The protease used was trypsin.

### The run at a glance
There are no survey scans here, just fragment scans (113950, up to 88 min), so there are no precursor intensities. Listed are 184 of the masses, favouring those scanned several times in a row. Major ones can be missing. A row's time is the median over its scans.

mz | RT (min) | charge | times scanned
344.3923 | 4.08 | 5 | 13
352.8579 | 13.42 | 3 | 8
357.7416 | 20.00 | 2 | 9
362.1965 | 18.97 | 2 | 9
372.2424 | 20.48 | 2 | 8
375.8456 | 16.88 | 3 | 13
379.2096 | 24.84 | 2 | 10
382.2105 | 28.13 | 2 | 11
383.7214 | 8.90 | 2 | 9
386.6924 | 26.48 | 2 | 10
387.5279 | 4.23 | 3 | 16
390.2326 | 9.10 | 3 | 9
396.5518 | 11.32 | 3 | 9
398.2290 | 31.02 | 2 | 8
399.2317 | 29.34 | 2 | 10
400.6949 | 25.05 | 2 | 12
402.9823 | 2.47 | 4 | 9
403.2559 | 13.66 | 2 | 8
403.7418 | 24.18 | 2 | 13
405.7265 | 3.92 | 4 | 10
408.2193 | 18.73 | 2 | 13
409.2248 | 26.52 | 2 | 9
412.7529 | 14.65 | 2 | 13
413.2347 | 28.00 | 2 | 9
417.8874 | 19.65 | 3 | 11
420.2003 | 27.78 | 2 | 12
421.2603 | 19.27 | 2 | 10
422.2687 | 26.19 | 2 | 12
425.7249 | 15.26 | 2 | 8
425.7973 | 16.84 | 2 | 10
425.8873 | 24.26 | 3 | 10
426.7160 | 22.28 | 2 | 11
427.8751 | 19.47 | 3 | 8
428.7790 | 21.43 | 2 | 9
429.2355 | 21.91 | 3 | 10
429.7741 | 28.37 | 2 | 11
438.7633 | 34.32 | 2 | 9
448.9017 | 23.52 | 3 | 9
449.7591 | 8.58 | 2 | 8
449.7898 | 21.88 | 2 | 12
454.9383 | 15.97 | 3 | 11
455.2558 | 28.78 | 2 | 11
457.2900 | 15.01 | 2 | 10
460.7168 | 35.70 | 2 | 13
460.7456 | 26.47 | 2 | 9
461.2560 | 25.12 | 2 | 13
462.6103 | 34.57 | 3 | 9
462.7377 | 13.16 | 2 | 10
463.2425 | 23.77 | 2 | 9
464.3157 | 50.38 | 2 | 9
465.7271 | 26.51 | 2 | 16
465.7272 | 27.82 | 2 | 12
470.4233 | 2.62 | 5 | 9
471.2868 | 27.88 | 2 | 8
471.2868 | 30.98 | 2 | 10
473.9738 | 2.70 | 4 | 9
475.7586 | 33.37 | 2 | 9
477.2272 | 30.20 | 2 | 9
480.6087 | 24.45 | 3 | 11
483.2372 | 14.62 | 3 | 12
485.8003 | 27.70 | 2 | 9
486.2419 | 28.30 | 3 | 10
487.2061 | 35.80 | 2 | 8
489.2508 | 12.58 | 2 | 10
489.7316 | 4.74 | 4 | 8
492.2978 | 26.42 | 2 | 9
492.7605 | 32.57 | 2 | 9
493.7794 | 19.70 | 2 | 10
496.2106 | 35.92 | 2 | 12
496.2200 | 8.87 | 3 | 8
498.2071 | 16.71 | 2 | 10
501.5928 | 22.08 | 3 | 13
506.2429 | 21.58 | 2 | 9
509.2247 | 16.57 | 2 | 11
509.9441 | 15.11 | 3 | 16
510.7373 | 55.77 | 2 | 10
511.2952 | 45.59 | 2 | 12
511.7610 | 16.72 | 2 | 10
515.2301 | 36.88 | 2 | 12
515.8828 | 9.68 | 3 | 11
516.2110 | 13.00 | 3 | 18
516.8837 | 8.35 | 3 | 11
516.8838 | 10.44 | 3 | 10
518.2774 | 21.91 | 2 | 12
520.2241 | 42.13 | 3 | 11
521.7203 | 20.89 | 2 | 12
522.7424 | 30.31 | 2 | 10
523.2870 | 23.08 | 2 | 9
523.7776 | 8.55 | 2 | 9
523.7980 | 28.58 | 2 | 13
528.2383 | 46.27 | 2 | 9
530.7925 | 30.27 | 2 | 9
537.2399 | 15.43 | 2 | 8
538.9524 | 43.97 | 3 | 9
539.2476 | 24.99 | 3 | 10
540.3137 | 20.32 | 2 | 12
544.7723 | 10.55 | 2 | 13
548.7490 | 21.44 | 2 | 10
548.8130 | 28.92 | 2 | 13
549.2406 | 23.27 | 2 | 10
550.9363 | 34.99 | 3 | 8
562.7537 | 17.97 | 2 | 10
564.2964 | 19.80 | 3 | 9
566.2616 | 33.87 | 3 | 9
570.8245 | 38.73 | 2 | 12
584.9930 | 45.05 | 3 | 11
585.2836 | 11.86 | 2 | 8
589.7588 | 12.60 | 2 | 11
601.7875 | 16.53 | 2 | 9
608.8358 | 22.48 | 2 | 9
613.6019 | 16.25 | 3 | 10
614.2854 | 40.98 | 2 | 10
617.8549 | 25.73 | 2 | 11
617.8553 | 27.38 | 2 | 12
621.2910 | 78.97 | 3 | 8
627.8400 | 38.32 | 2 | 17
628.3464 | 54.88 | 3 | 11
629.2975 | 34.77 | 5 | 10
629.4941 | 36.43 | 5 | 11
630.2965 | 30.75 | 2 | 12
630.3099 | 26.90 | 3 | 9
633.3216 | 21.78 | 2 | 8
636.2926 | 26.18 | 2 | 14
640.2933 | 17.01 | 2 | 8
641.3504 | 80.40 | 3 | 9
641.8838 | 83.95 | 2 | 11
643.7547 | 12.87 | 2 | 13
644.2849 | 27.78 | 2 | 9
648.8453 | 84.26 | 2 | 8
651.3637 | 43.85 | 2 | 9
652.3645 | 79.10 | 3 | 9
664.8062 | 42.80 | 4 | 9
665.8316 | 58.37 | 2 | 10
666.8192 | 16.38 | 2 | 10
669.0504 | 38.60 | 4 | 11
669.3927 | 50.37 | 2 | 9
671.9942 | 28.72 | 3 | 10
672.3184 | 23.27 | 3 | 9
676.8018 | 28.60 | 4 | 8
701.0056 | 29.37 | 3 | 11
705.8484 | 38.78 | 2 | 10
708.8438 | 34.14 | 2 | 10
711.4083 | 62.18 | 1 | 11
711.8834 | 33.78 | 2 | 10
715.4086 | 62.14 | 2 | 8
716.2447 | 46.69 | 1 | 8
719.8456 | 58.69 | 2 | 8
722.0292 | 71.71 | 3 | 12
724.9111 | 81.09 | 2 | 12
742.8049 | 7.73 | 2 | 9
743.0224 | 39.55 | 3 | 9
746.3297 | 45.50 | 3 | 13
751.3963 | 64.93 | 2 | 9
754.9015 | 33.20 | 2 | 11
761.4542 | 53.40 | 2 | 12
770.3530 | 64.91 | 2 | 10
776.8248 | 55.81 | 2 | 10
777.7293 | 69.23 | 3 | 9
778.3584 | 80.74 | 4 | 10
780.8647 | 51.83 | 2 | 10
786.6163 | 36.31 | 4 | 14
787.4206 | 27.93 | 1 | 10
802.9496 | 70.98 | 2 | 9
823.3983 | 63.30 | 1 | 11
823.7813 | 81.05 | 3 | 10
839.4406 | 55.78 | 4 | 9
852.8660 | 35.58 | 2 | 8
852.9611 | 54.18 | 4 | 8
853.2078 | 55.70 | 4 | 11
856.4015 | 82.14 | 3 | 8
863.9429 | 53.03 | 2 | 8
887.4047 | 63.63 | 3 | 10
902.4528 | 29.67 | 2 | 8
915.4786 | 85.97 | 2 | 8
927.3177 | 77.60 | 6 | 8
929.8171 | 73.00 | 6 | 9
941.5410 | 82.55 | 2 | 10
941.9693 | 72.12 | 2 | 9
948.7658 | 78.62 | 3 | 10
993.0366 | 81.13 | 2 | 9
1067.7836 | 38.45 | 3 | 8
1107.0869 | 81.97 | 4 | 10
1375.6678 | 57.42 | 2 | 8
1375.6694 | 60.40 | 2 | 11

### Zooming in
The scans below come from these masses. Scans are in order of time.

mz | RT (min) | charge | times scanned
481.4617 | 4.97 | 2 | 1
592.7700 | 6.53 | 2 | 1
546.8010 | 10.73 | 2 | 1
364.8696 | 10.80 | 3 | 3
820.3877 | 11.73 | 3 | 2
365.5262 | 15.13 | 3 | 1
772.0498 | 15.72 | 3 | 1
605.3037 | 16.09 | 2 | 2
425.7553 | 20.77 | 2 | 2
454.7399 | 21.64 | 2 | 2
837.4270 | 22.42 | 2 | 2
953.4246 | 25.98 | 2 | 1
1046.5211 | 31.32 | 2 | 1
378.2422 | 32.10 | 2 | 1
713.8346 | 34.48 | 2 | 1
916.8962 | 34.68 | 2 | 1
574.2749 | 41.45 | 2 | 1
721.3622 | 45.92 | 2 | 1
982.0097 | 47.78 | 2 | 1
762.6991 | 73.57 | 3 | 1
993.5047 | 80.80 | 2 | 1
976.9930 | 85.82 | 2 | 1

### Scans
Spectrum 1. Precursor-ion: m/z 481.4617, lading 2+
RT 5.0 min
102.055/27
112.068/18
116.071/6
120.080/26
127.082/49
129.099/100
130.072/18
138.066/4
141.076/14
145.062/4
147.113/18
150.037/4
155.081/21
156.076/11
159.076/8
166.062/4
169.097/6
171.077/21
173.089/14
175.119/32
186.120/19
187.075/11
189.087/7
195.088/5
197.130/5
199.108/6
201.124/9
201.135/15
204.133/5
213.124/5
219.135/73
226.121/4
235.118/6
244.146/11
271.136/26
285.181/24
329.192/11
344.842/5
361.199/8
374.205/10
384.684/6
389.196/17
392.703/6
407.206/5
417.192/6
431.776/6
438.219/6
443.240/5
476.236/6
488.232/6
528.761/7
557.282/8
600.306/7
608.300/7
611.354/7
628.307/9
Peak assignments: nothing assigned
Ranked matches: no reliable match

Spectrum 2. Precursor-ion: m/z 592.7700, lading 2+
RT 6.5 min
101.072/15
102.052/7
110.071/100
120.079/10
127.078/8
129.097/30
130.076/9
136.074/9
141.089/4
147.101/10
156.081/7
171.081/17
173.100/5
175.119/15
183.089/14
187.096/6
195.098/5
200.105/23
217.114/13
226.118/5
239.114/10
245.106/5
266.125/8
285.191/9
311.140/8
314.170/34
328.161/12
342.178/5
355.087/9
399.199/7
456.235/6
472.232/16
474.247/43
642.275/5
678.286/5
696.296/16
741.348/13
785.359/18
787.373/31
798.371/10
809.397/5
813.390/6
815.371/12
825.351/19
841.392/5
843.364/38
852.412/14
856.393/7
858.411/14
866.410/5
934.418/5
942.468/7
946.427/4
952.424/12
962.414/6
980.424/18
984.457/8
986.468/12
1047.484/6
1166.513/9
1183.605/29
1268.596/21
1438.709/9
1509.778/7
Peak assignments:
342.18: y3
946.43: y8
1047.48: y9
239.11: b2
696.30: b6
843.36: b7
980.42: b8
678.29: b6-H2O
825.35: b7-H2O
962.41: b8-H2O
815.37: a7
952.42: a8
101.07: immonium Q
110.07: immonium H
120.08: immonium F
Ranked matches:
  HTEQAEFHVS - near certain

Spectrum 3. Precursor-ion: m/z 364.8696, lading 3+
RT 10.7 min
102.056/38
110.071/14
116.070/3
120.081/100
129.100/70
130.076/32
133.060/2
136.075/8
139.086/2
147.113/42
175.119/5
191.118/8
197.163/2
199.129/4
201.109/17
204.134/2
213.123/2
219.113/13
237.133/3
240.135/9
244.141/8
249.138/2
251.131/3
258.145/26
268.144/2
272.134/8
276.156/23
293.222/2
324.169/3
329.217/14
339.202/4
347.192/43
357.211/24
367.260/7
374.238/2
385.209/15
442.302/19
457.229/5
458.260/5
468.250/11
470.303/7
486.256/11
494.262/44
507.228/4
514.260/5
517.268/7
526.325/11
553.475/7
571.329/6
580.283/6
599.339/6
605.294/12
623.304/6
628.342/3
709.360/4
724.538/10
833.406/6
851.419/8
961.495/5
Peak assignments:
147.11: y1
276.16: y2
347.19: y3
494.26: y4
623.30: y5
851.42: y7
357.21: b3
470.30: b4
599.34: b5
258.15: y2-H2O
605.29: y5-H2O
833.41: y7-H2O
961.50: y8-H2O
339.20: b3-H2O
329.22: a3
442.30: a4
191.12: FA-CO internal
219.11: FA internal
486.26: KDIE internal
102.06: immonium E
120.08: immonium F
Ranked matches:
  LKDIEFAEK - near certain

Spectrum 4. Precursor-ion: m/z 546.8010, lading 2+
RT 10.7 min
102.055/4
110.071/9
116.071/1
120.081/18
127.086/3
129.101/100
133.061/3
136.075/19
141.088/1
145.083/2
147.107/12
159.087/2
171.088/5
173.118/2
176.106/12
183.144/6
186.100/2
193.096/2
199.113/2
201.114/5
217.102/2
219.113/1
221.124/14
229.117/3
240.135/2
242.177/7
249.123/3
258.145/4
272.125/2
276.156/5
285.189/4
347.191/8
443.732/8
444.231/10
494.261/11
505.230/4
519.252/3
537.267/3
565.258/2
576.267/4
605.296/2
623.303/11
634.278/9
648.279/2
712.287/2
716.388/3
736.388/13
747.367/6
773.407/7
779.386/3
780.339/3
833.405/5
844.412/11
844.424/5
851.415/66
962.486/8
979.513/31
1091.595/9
The same neutral mass as scan 3, at another charge and at about the same time. Shared peaks include scan 3's y2, y3, y4, y5 and y7.
Peak assignments:
276.16: y2
347.19: y3
494.26: y4
623.30: y5
736.39: y6
851.42: y7
979.51: y8
129.10: y1-H2O
258.15: y2-H2O
605.30: y5-H2O
833.41: y7-H2O
962.49: y8-NH3
505.23: DIEF internal
102.06: immonium E
120.08: immonium F
Ranked matches:
  LKDIEFAEK - near certain

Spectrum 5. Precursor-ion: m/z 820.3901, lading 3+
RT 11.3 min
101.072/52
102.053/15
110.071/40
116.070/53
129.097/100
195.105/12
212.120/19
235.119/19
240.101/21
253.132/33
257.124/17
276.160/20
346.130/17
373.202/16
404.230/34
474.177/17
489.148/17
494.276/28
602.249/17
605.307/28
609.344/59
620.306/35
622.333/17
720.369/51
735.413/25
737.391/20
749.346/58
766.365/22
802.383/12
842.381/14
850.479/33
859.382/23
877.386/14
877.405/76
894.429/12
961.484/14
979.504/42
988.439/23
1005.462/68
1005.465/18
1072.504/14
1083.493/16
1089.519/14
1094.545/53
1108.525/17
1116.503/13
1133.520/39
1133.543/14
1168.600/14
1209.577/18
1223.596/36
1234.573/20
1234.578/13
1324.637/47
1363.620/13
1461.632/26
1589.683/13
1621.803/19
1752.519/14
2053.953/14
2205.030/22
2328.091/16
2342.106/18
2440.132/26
Peak assignments: nothing assigned
Ranked matches: unidentified

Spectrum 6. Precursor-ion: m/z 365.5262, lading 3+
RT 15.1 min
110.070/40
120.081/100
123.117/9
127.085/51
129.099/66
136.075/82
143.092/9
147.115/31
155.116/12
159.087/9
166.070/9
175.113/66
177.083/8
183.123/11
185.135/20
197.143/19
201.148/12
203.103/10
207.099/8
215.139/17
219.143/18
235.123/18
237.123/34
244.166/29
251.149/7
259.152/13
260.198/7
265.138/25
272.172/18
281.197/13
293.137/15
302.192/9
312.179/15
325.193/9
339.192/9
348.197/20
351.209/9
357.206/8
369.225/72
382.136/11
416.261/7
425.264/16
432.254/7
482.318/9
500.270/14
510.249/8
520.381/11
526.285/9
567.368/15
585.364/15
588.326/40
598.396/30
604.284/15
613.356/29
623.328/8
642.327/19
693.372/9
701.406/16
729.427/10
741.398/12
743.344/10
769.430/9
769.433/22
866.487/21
Peak assignments:
312.18: y2
425.26: y3
588.33: y4
701.41: y5
351.21: y5++
237.12: a2
110.07: immonium H
136.08: immonium Y
Ranked matches:
  TYEIYLHR - very likely

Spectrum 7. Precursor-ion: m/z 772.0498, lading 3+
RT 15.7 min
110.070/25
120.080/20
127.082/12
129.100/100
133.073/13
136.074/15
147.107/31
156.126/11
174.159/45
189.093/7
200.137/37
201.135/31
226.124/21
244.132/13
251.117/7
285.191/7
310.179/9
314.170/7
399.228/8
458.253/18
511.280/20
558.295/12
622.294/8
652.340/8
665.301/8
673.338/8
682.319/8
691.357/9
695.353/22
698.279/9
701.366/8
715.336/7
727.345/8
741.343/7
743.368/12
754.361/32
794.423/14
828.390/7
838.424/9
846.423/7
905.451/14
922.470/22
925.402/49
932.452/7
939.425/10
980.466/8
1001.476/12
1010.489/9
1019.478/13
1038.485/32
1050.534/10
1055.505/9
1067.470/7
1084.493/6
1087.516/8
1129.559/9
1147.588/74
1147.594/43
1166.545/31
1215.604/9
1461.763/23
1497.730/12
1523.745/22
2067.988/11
Peak assignments:
310.18: y2
558.30: y4
695.35: y5
794.42: y6
922.47: y7
1050.53: y8
1147.59: y9
846.42: y14++
622.29: b5
925.40: b8
1038.49: b9
1166.55: b10
905.45: y7-NH3
743.37: y12-H2O++
2067.99: y17-H2O
200.14: a2
1010.49: a9
691.36: PQQVHT internal
110.07: immonium H
120.08: immonium F
136.07: immonium Y
Ranked matches:
  NIQEHTSDLQPQQVHTFYK at M+1 - near certain

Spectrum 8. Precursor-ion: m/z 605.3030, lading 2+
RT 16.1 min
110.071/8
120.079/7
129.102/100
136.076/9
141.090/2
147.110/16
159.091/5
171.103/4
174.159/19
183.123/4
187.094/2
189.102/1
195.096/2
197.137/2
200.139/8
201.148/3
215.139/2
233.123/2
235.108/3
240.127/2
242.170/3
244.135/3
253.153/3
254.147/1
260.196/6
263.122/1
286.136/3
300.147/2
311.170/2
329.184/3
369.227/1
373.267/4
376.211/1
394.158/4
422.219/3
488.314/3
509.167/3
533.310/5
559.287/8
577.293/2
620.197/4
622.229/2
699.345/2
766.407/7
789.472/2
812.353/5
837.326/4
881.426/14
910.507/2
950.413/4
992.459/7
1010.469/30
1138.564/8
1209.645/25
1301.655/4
Peak assignments:
260.20: y2
488.31: y4
766.41: y6
881.43: y7
1010.47: y8
1138.56: y9
200.14: b2
329.18: b3
837.33: b7
950.41: b8
129.10: y1-H2O
992.46: y8-H2O
311.17: b3-H2O
136.08: immonium Y
Ranked matches:
  AKEDYDDLLK - near certain

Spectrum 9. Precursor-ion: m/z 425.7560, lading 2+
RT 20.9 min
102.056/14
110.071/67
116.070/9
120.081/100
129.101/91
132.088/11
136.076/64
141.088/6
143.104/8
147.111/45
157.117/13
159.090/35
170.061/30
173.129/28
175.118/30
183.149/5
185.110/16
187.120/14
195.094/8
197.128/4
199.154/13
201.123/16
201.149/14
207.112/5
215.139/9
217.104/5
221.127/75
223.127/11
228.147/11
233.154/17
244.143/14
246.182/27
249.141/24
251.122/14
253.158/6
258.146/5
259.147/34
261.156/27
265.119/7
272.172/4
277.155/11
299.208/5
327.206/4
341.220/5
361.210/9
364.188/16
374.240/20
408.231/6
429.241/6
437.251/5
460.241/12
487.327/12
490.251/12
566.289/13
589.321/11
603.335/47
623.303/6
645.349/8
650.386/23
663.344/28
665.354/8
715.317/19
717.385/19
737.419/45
Peak assignments:
147.11: y1
261.16: y2
374.24: y3
487.33: y4
650.39: y5
737.42: y6
201.12: b2
364.19: b3
173.13: a2
341.22: LLN internal
136.08: immonium Y
Ranked matches:
  LSYLLNK - very likely
  LSYIQVK - long shot

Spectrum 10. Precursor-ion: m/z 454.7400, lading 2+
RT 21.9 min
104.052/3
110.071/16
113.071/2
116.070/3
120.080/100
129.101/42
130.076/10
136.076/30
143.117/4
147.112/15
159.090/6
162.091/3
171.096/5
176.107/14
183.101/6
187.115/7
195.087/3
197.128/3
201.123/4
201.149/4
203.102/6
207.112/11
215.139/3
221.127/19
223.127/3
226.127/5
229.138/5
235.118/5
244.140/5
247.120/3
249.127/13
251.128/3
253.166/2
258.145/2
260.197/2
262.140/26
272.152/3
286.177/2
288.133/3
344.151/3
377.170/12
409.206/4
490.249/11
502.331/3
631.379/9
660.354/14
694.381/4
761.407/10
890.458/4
Peak assignments:
147.11: y1
262.14: y2
377.17: y3
490.25: y4
660.35: y6
761.41: y7
249.13: b2
129.10: y1-H2O
288.13: b3-H2O
221.13: a2
120.08: immonium F
Ranked matches:
  FTGILN(deam)DK - near certain

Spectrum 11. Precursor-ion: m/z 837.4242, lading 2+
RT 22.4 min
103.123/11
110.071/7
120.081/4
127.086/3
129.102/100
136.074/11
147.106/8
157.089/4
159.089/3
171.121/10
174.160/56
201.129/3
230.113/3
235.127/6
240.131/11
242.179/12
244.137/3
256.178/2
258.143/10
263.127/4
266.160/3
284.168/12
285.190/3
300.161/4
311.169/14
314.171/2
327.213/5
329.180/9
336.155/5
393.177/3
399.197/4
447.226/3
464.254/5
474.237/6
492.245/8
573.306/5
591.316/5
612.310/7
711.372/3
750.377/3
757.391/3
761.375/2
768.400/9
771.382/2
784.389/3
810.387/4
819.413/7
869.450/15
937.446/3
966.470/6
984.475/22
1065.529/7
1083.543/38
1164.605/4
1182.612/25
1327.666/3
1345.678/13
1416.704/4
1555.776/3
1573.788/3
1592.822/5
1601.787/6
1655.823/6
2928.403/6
Peak assignments:
284.17: y2
399.20: y3
612.31: y5
711.37: y6
768.40: y7
869.45: y8
984.48: y9
1083.54: y10
1182.61: y11
1345.68: y12
1416.70: y13
258.14: b3
329.18: b4
492.25: b5
591.32: b6
266.16: y2-H2O
750.38: y7-H2O
966.47: y9-H2O
1065.53: y10-H2O
1164.61: y11-H2O
1327.67: y12-H2O
240.13: b3-H2O
311.17: b4-H2O
474.24: b5-H2O
573.31: b6-H2O
129.10: a2
464.25: a5
314.17: VVD internal
336.16: TAY internal
110.07: immonium H
136.07: immonium Y
Ranked matches:
  GVTAYVVDTGVNVDHK - near certain

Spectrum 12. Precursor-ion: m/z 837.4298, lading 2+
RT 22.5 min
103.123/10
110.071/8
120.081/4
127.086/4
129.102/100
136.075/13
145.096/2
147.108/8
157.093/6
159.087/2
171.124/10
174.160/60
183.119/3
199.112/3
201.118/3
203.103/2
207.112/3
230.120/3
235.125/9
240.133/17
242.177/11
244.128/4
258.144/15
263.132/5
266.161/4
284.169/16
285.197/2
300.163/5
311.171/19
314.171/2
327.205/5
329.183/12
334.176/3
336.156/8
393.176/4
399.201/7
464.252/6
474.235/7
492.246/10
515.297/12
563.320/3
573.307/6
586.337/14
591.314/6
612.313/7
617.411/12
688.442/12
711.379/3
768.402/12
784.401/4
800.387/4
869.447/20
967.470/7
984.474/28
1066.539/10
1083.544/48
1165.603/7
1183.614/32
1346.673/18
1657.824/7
Same precursor as scan 11 and at about the same time. Shared peaks include scan 11's y2, y3, y5, y6, y7, y8, y9 and y10.
Peak assignments:
284.17: y2
399.20: y3
612.31: y5
711.38: y6
768.40: y7
869.45: y8
984.47: y9
1083.54: y10
258.14: b3
329.18: b4
492.25: b5
591.31: b6
266.16: y2-H2O
240.13: b3-H2O
311.17: b4-H2O
474.24: b5-H2O
573.31: b6-H2O
129.10: a2
464.25: a5
563.32: a6
314.17: VVD internal
334.18: AYV internal
336.16: TAY internal
110.07: immonium H
136.08: immonium Y
Ranked matches:
  GVTAYVVDTGVNVDHK - near certain

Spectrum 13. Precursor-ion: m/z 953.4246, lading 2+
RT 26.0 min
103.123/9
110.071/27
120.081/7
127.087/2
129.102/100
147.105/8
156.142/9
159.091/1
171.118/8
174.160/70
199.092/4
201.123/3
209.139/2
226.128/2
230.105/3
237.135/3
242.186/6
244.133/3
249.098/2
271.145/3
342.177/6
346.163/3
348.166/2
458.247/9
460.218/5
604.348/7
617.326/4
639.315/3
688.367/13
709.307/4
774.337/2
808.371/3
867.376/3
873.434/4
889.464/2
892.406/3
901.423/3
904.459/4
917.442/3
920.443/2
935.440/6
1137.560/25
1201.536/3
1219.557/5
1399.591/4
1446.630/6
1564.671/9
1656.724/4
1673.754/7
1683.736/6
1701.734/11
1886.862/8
Peak assignments:
342.18: y3
1446.63: y12
460.22: b4
808.37: b7
1201.54: b10
709.31: b12++
1564.67: b13
1701.73: b14
892.41: b8-NH3
1399.59: b12-H2O
774.34: b13-NH3++
1683.74: b14-H2O
110.07: immonium H
120.08: immonium F
Ranked matches:
  TPFNPNHTYESEFHVS - very likely

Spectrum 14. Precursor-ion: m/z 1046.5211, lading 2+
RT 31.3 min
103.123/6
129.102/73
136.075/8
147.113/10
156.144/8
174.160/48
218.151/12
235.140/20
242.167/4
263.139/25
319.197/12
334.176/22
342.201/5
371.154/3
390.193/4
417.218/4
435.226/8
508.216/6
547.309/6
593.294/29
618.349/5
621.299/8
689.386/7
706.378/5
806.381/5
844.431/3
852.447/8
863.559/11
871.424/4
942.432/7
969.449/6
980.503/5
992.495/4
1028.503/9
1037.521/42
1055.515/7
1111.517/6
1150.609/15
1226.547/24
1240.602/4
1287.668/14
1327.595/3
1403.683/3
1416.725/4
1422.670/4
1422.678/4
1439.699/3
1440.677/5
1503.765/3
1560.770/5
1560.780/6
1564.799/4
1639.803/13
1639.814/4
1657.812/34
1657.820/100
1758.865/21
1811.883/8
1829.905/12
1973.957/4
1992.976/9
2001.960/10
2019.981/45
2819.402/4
Peak assignments:
147.11: y1
218.15: y2
319.20: y3
547.31: y5
618.35: y6
689.39: y7
852.45: y8
980.50: y9
1037.52: y10
1150.61: y11
1287.67: y12
1416.73: y13
1503.77: y14
1560.77: y15
1657.82: y16
1758.87: y17
1829.91: y18
1992.98: y19
263.14: b2
334.18: b3
435.23: b4
942.43: b9
1055.52: b10
1240.60: b12
1403.68: b13
129.10: y1-H2O
1639.80: y16-H2O
871.42: y17-NH3++
1811.88: y18-H2O
417.22: b4-H2O
235.14: a2
371.15: PGSE internal
508.22: PGSEH internal
621.30: PGSEHL internal
136.08: immonium Y
Ranked matches:
  VYATPGSEHLGQYAADLTAK - near certain

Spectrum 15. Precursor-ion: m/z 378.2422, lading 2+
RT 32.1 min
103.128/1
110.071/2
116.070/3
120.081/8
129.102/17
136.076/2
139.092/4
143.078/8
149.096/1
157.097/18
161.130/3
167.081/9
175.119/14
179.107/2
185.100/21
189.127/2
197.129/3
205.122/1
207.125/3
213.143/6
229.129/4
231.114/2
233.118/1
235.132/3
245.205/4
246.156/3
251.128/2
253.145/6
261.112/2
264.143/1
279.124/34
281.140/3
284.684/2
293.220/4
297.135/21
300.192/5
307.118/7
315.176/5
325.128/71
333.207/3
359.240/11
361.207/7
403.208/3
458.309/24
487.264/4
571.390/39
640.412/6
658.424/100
Peak assignments:
175.12: y1
246.16: y2
359.24: y3
458.31: y4
571.39: y5
658.42: y6
229.13: y2-NH3
640.41: y6-H2O
167.08: b2-H2O
157.10: a2
300.19: SLV internal
Ranked matches:
  PSLVLAR - near certain

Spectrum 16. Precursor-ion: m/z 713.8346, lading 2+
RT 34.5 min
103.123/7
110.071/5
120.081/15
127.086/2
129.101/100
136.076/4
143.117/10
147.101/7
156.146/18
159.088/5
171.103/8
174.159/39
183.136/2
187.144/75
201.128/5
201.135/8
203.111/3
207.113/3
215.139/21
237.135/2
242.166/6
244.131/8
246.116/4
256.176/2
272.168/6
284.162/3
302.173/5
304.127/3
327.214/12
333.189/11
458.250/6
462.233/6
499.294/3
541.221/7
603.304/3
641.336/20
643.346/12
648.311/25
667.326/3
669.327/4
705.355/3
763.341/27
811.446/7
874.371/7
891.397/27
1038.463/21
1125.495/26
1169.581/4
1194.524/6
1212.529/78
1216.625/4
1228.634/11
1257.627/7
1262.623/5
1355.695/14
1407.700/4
Peak assignments:
333.19: y3
462.23: y4
648.31: y5
763.34: y6
891.40: y7
1038.46: y8
1125.50: y9
1212.53: y10
215.14: b2
302.17: b3
874.37: y7-NH3
1194.52: y10-H2O
284.16: b3-H2O
187.14: a2
120.08: immonium F
Ranked matches:
  TLSSFQDWEGTR - near certain

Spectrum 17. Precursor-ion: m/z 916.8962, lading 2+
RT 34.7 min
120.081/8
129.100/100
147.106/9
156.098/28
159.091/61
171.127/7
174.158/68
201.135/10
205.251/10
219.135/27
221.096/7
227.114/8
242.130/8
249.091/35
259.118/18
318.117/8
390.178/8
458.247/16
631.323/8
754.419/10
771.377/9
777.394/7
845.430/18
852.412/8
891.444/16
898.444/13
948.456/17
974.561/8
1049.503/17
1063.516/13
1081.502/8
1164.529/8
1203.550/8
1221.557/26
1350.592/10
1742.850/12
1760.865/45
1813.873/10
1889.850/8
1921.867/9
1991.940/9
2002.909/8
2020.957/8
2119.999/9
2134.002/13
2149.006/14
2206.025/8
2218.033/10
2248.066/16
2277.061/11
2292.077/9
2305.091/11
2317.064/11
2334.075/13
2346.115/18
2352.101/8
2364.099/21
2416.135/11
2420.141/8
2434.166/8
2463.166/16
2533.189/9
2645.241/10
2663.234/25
Peak assignments:
227.11: y2
390.18: y3
631.32: y5
891.44: y7
948.46: y8
1049.50: y9
1164.53: y10
1221.56: y11
1350.59: y12
249.09: b2
1203.55: y11-H2O
318.12: b3-H2O
221.10: a2
120.08: immonium F
Ranked matches:
  M(ox)TSFEGDTGPYLQYAH - near certain

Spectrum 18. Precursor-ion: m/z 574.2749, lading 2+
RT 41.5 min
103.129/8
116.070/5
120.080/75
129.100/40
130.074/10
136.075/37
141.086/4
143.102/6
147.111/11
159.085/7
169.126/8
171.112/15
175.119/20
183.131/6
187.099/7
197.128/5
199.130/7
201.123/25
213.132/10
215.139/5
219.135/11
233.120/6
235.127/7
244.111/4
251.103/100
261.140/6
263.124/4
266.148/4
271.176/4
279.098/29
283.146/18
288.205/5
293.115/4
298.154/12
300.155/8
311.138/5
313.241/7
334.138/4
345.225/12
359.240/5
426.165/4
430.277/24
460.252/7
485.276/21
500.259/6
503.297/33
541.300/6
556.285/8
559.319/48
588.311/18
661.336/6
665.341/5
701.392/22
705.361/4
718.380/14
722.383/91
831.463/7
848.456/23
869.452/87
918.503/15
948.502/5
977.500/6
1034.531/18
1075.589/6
Peak assignments:
175.12: y1
288.21: y2
359.24: y3
430.28: y4
559.32: y5
722.38: y6
869.45: y7
279.10: b2
426.17: b3
271.18: y2-NH3
705.36: y6-NH3
251.10: a2
283.15: YF-CO internal
293.12: YE internal
311.14: YF internal
120.08: immonium F
136.08: immonium Y
Ranked matches:
  DYFYEAALR - near certain

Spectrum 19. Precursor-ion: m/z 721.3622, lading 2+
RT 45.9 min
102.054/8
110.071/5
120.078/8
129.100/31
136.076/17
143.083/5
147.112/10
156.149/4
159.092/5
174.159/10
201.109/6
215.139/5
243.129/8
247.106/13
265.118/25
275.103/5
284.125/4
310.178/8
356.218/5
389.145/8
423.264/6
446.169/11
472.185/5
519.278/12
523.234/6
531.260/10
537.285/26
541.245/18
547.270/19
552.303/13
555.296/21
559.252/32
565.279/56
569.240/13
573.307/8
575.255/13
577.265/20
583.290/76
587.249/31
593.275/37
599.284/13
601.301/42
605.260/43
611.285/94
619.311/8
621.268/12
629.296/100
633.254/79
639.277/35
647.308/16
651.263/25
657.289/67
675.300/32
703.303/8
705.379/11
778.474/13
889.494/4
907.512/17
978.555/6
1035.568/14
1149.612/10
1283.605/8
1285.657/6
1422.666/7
Peak assignments:
147.11: y1
310.18: y2
423.26: y3
552.30: y4
778.47: y6
907.51: y7
978.56: y8
1035.57: y9
1149.61: y10
889.49: y7-H2O
275.10: b2-H2O
389.15: b3-H2O
446.17: b4-H2O
102.05: a1
265.12: a2
136.08: immonium Y
Ranked matches:
  EYNGAELIELYK - very likely

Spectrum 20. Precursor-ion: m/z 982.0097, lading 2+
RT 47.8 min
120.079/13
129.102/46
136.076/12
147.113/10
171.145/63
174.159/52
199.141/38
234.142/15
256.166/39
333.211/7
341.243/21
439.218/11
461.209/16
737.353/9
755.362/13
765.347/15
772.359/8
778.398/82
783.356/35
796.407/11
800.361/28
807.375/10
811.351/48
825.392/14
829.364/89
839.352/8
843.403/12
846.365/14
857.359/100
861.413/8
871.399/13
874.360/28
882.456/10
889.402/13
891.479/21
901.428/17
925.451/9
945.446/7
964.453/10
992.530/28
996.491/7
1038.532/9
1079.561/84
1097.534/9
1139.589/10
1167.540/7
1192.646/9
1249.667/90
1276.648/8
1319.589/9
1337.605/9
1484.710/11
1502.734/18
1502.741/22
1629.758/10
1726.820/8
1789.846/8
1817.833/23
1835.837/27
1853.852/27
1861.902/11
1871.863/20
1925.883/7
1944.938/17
Peak assignments:
147.11: y1
234.14: y2
333.21: y3
796.41: y7
925.45: y8
1038.53: y9
1139.59: y10
1276.65: y11
882.46: y15++
461.21: b4
1629.76: b14
129.10: y1-H2O
778.40: y7-H2O
1337.61: b12-NH3
1484.71: b13-NH3
120.08: immonium F
Ranked matches:
  TPFDPKHTIESTFQVSK at M+1 - very likely

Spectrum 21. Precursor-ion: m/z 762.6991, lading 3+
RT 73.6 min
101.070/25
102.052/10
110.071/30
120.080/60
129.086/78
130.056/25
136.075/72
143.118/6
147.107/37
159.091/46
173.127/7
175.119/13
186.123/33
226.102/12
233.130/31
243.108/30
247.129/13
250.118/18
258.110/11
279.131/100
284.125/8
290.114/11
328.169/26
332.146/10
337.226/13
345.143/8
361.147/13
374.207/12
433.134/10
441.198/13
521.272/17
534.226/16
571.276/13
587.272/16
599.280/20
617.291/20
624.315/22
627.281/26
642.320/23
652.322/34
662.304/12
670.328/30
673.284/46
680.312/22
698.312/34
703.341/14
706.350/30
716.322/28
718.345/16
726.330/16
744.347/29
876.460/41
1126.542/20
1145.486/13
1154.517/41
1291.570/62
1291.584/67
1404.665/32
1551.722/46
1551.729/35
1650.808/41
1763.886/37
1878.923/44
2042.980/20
Peak assignments: nothing assigned
Ranked matches: unassigned

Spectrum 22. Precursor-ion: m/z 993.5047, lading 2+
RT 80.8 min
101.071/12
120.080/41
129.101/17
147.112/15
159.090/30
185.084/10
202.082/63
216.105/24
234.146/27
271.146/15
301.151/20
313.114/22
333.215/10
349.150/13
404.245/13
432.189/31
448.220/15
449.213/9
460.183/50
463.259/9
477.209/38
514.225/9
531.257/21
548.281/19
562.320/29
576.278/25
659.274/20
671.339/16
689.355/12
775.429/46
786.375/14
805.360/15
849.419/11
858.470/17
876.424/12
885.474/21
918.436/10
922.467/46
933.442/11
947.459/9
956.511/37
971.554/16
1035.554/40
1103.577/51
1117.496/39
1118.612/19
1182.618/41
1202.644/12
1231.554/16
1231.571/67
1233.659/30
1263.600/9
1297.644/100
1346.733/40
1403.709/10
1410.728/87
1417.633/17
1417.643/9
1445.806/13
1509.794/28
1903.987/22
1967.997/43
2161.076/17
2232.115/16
Peak assignments:
147.11: y1
234.15: y2
333.22: y3
404.25: y4
562.32: y6
775.43: y9
922.47: y10
1035.55: y11
1182.62: y12
1297.64: y13
1410.73: y14
1509.79: y15
477.21: b4
576.28: b5
689.36: b6
129.10: y1-H2O
858.47: y10-CH4SO
971.55: y11-CH4SO
1118.61: y12-CH4SO
1346.73: y14-CH4SO
1445.81: y15-CH4SO
313.11: b3-NH3
460.18: b4-NH3
786.38: b7-H2O
933.44: b8-H2O
101.07: a1
449.21: a4
548.28: a5
202.08: SN internal
301.15: GGVS internal
349.15: SNF internal
448.22: SNFV internal
120.08: immonium F
Ranked matches:
  QSNFVIDFLM(ox)GGVSAAVSK - near certain

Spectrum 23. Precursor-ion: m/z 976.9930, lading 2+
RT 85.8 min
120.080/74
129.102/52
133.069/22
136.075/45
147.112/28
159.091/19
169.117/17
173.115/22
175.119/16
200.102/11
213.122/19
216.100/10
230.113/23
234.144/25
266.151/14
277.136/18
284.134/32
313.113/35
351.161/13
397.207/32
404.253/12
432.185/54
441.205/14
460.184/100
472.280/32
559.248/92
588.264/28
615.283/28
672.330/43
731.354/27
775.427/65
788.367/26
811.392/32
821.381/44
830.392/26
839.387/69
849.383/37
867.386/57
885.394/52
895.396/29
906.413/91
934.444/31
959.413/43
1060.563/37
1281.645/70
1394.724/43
Compared with scan 22, this peptide measures about 33.02 Da lighter. The peaks in common include scan 22's y1, y2, y4 and y9.
Peak assignments:
147.11: y1
234.14: y2
404.25: y4
775.43: y9
1281.65: y13
1394.72: y14
313.11: b3
460.18: b4
559.25: b5
672.33: b6
129.10: y1-H2O
432.19: a4
230.11: SAA internal
120.08: immonium F
Ranked matches:
  (pyro)-QSNFVIDFLMGGVSAAVSK - near certain

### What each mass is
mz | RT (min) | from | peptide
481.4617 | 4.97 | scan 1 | unassigned
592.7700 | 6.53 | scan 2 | HTEQAEFHVS
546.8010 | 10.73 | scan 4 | LKDIEFAEK
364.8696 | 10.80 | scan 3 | LKDIEFAEK
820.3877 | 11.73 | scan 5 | unassigned
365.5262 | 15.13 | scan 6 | TYEIYLHR
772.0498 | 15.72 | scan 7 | NIQEHTSDLQPQQVHTFYK at M+1
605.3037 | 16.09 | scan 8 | AKEDYDDLLK
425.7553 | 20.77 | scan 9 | LSYLLNK
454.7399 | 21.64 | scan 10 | FTGILN(deam)DK
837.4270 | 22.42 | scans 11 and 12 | GVTAYVVDTGVNVDHK
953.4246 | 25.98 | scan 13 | TPFNPNHTYESEFHVS
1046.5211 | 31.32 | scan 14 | VYATPGSEHLGQYAADLTAK
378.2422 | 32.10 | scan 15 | PSLVLAR
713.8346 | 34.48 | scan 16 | TLSSFQDWEGTR
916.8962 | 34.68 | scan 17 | M(ox)TSFEGDTGPYLQYAH
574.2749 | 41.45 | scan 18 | DYFYEAALR
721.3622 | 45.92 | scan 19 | EYNGAELIELYK
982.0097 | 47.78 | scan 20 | TPFDPKHTIESTFQVSK at M+1
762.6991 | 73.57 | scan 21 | unassigned
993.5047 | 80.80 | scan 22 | QSNFVIDFLM(ox)GGVSAAVSK
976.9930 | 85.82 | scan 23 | (pyro)-QSNFVIDFLMGGVSAAVSK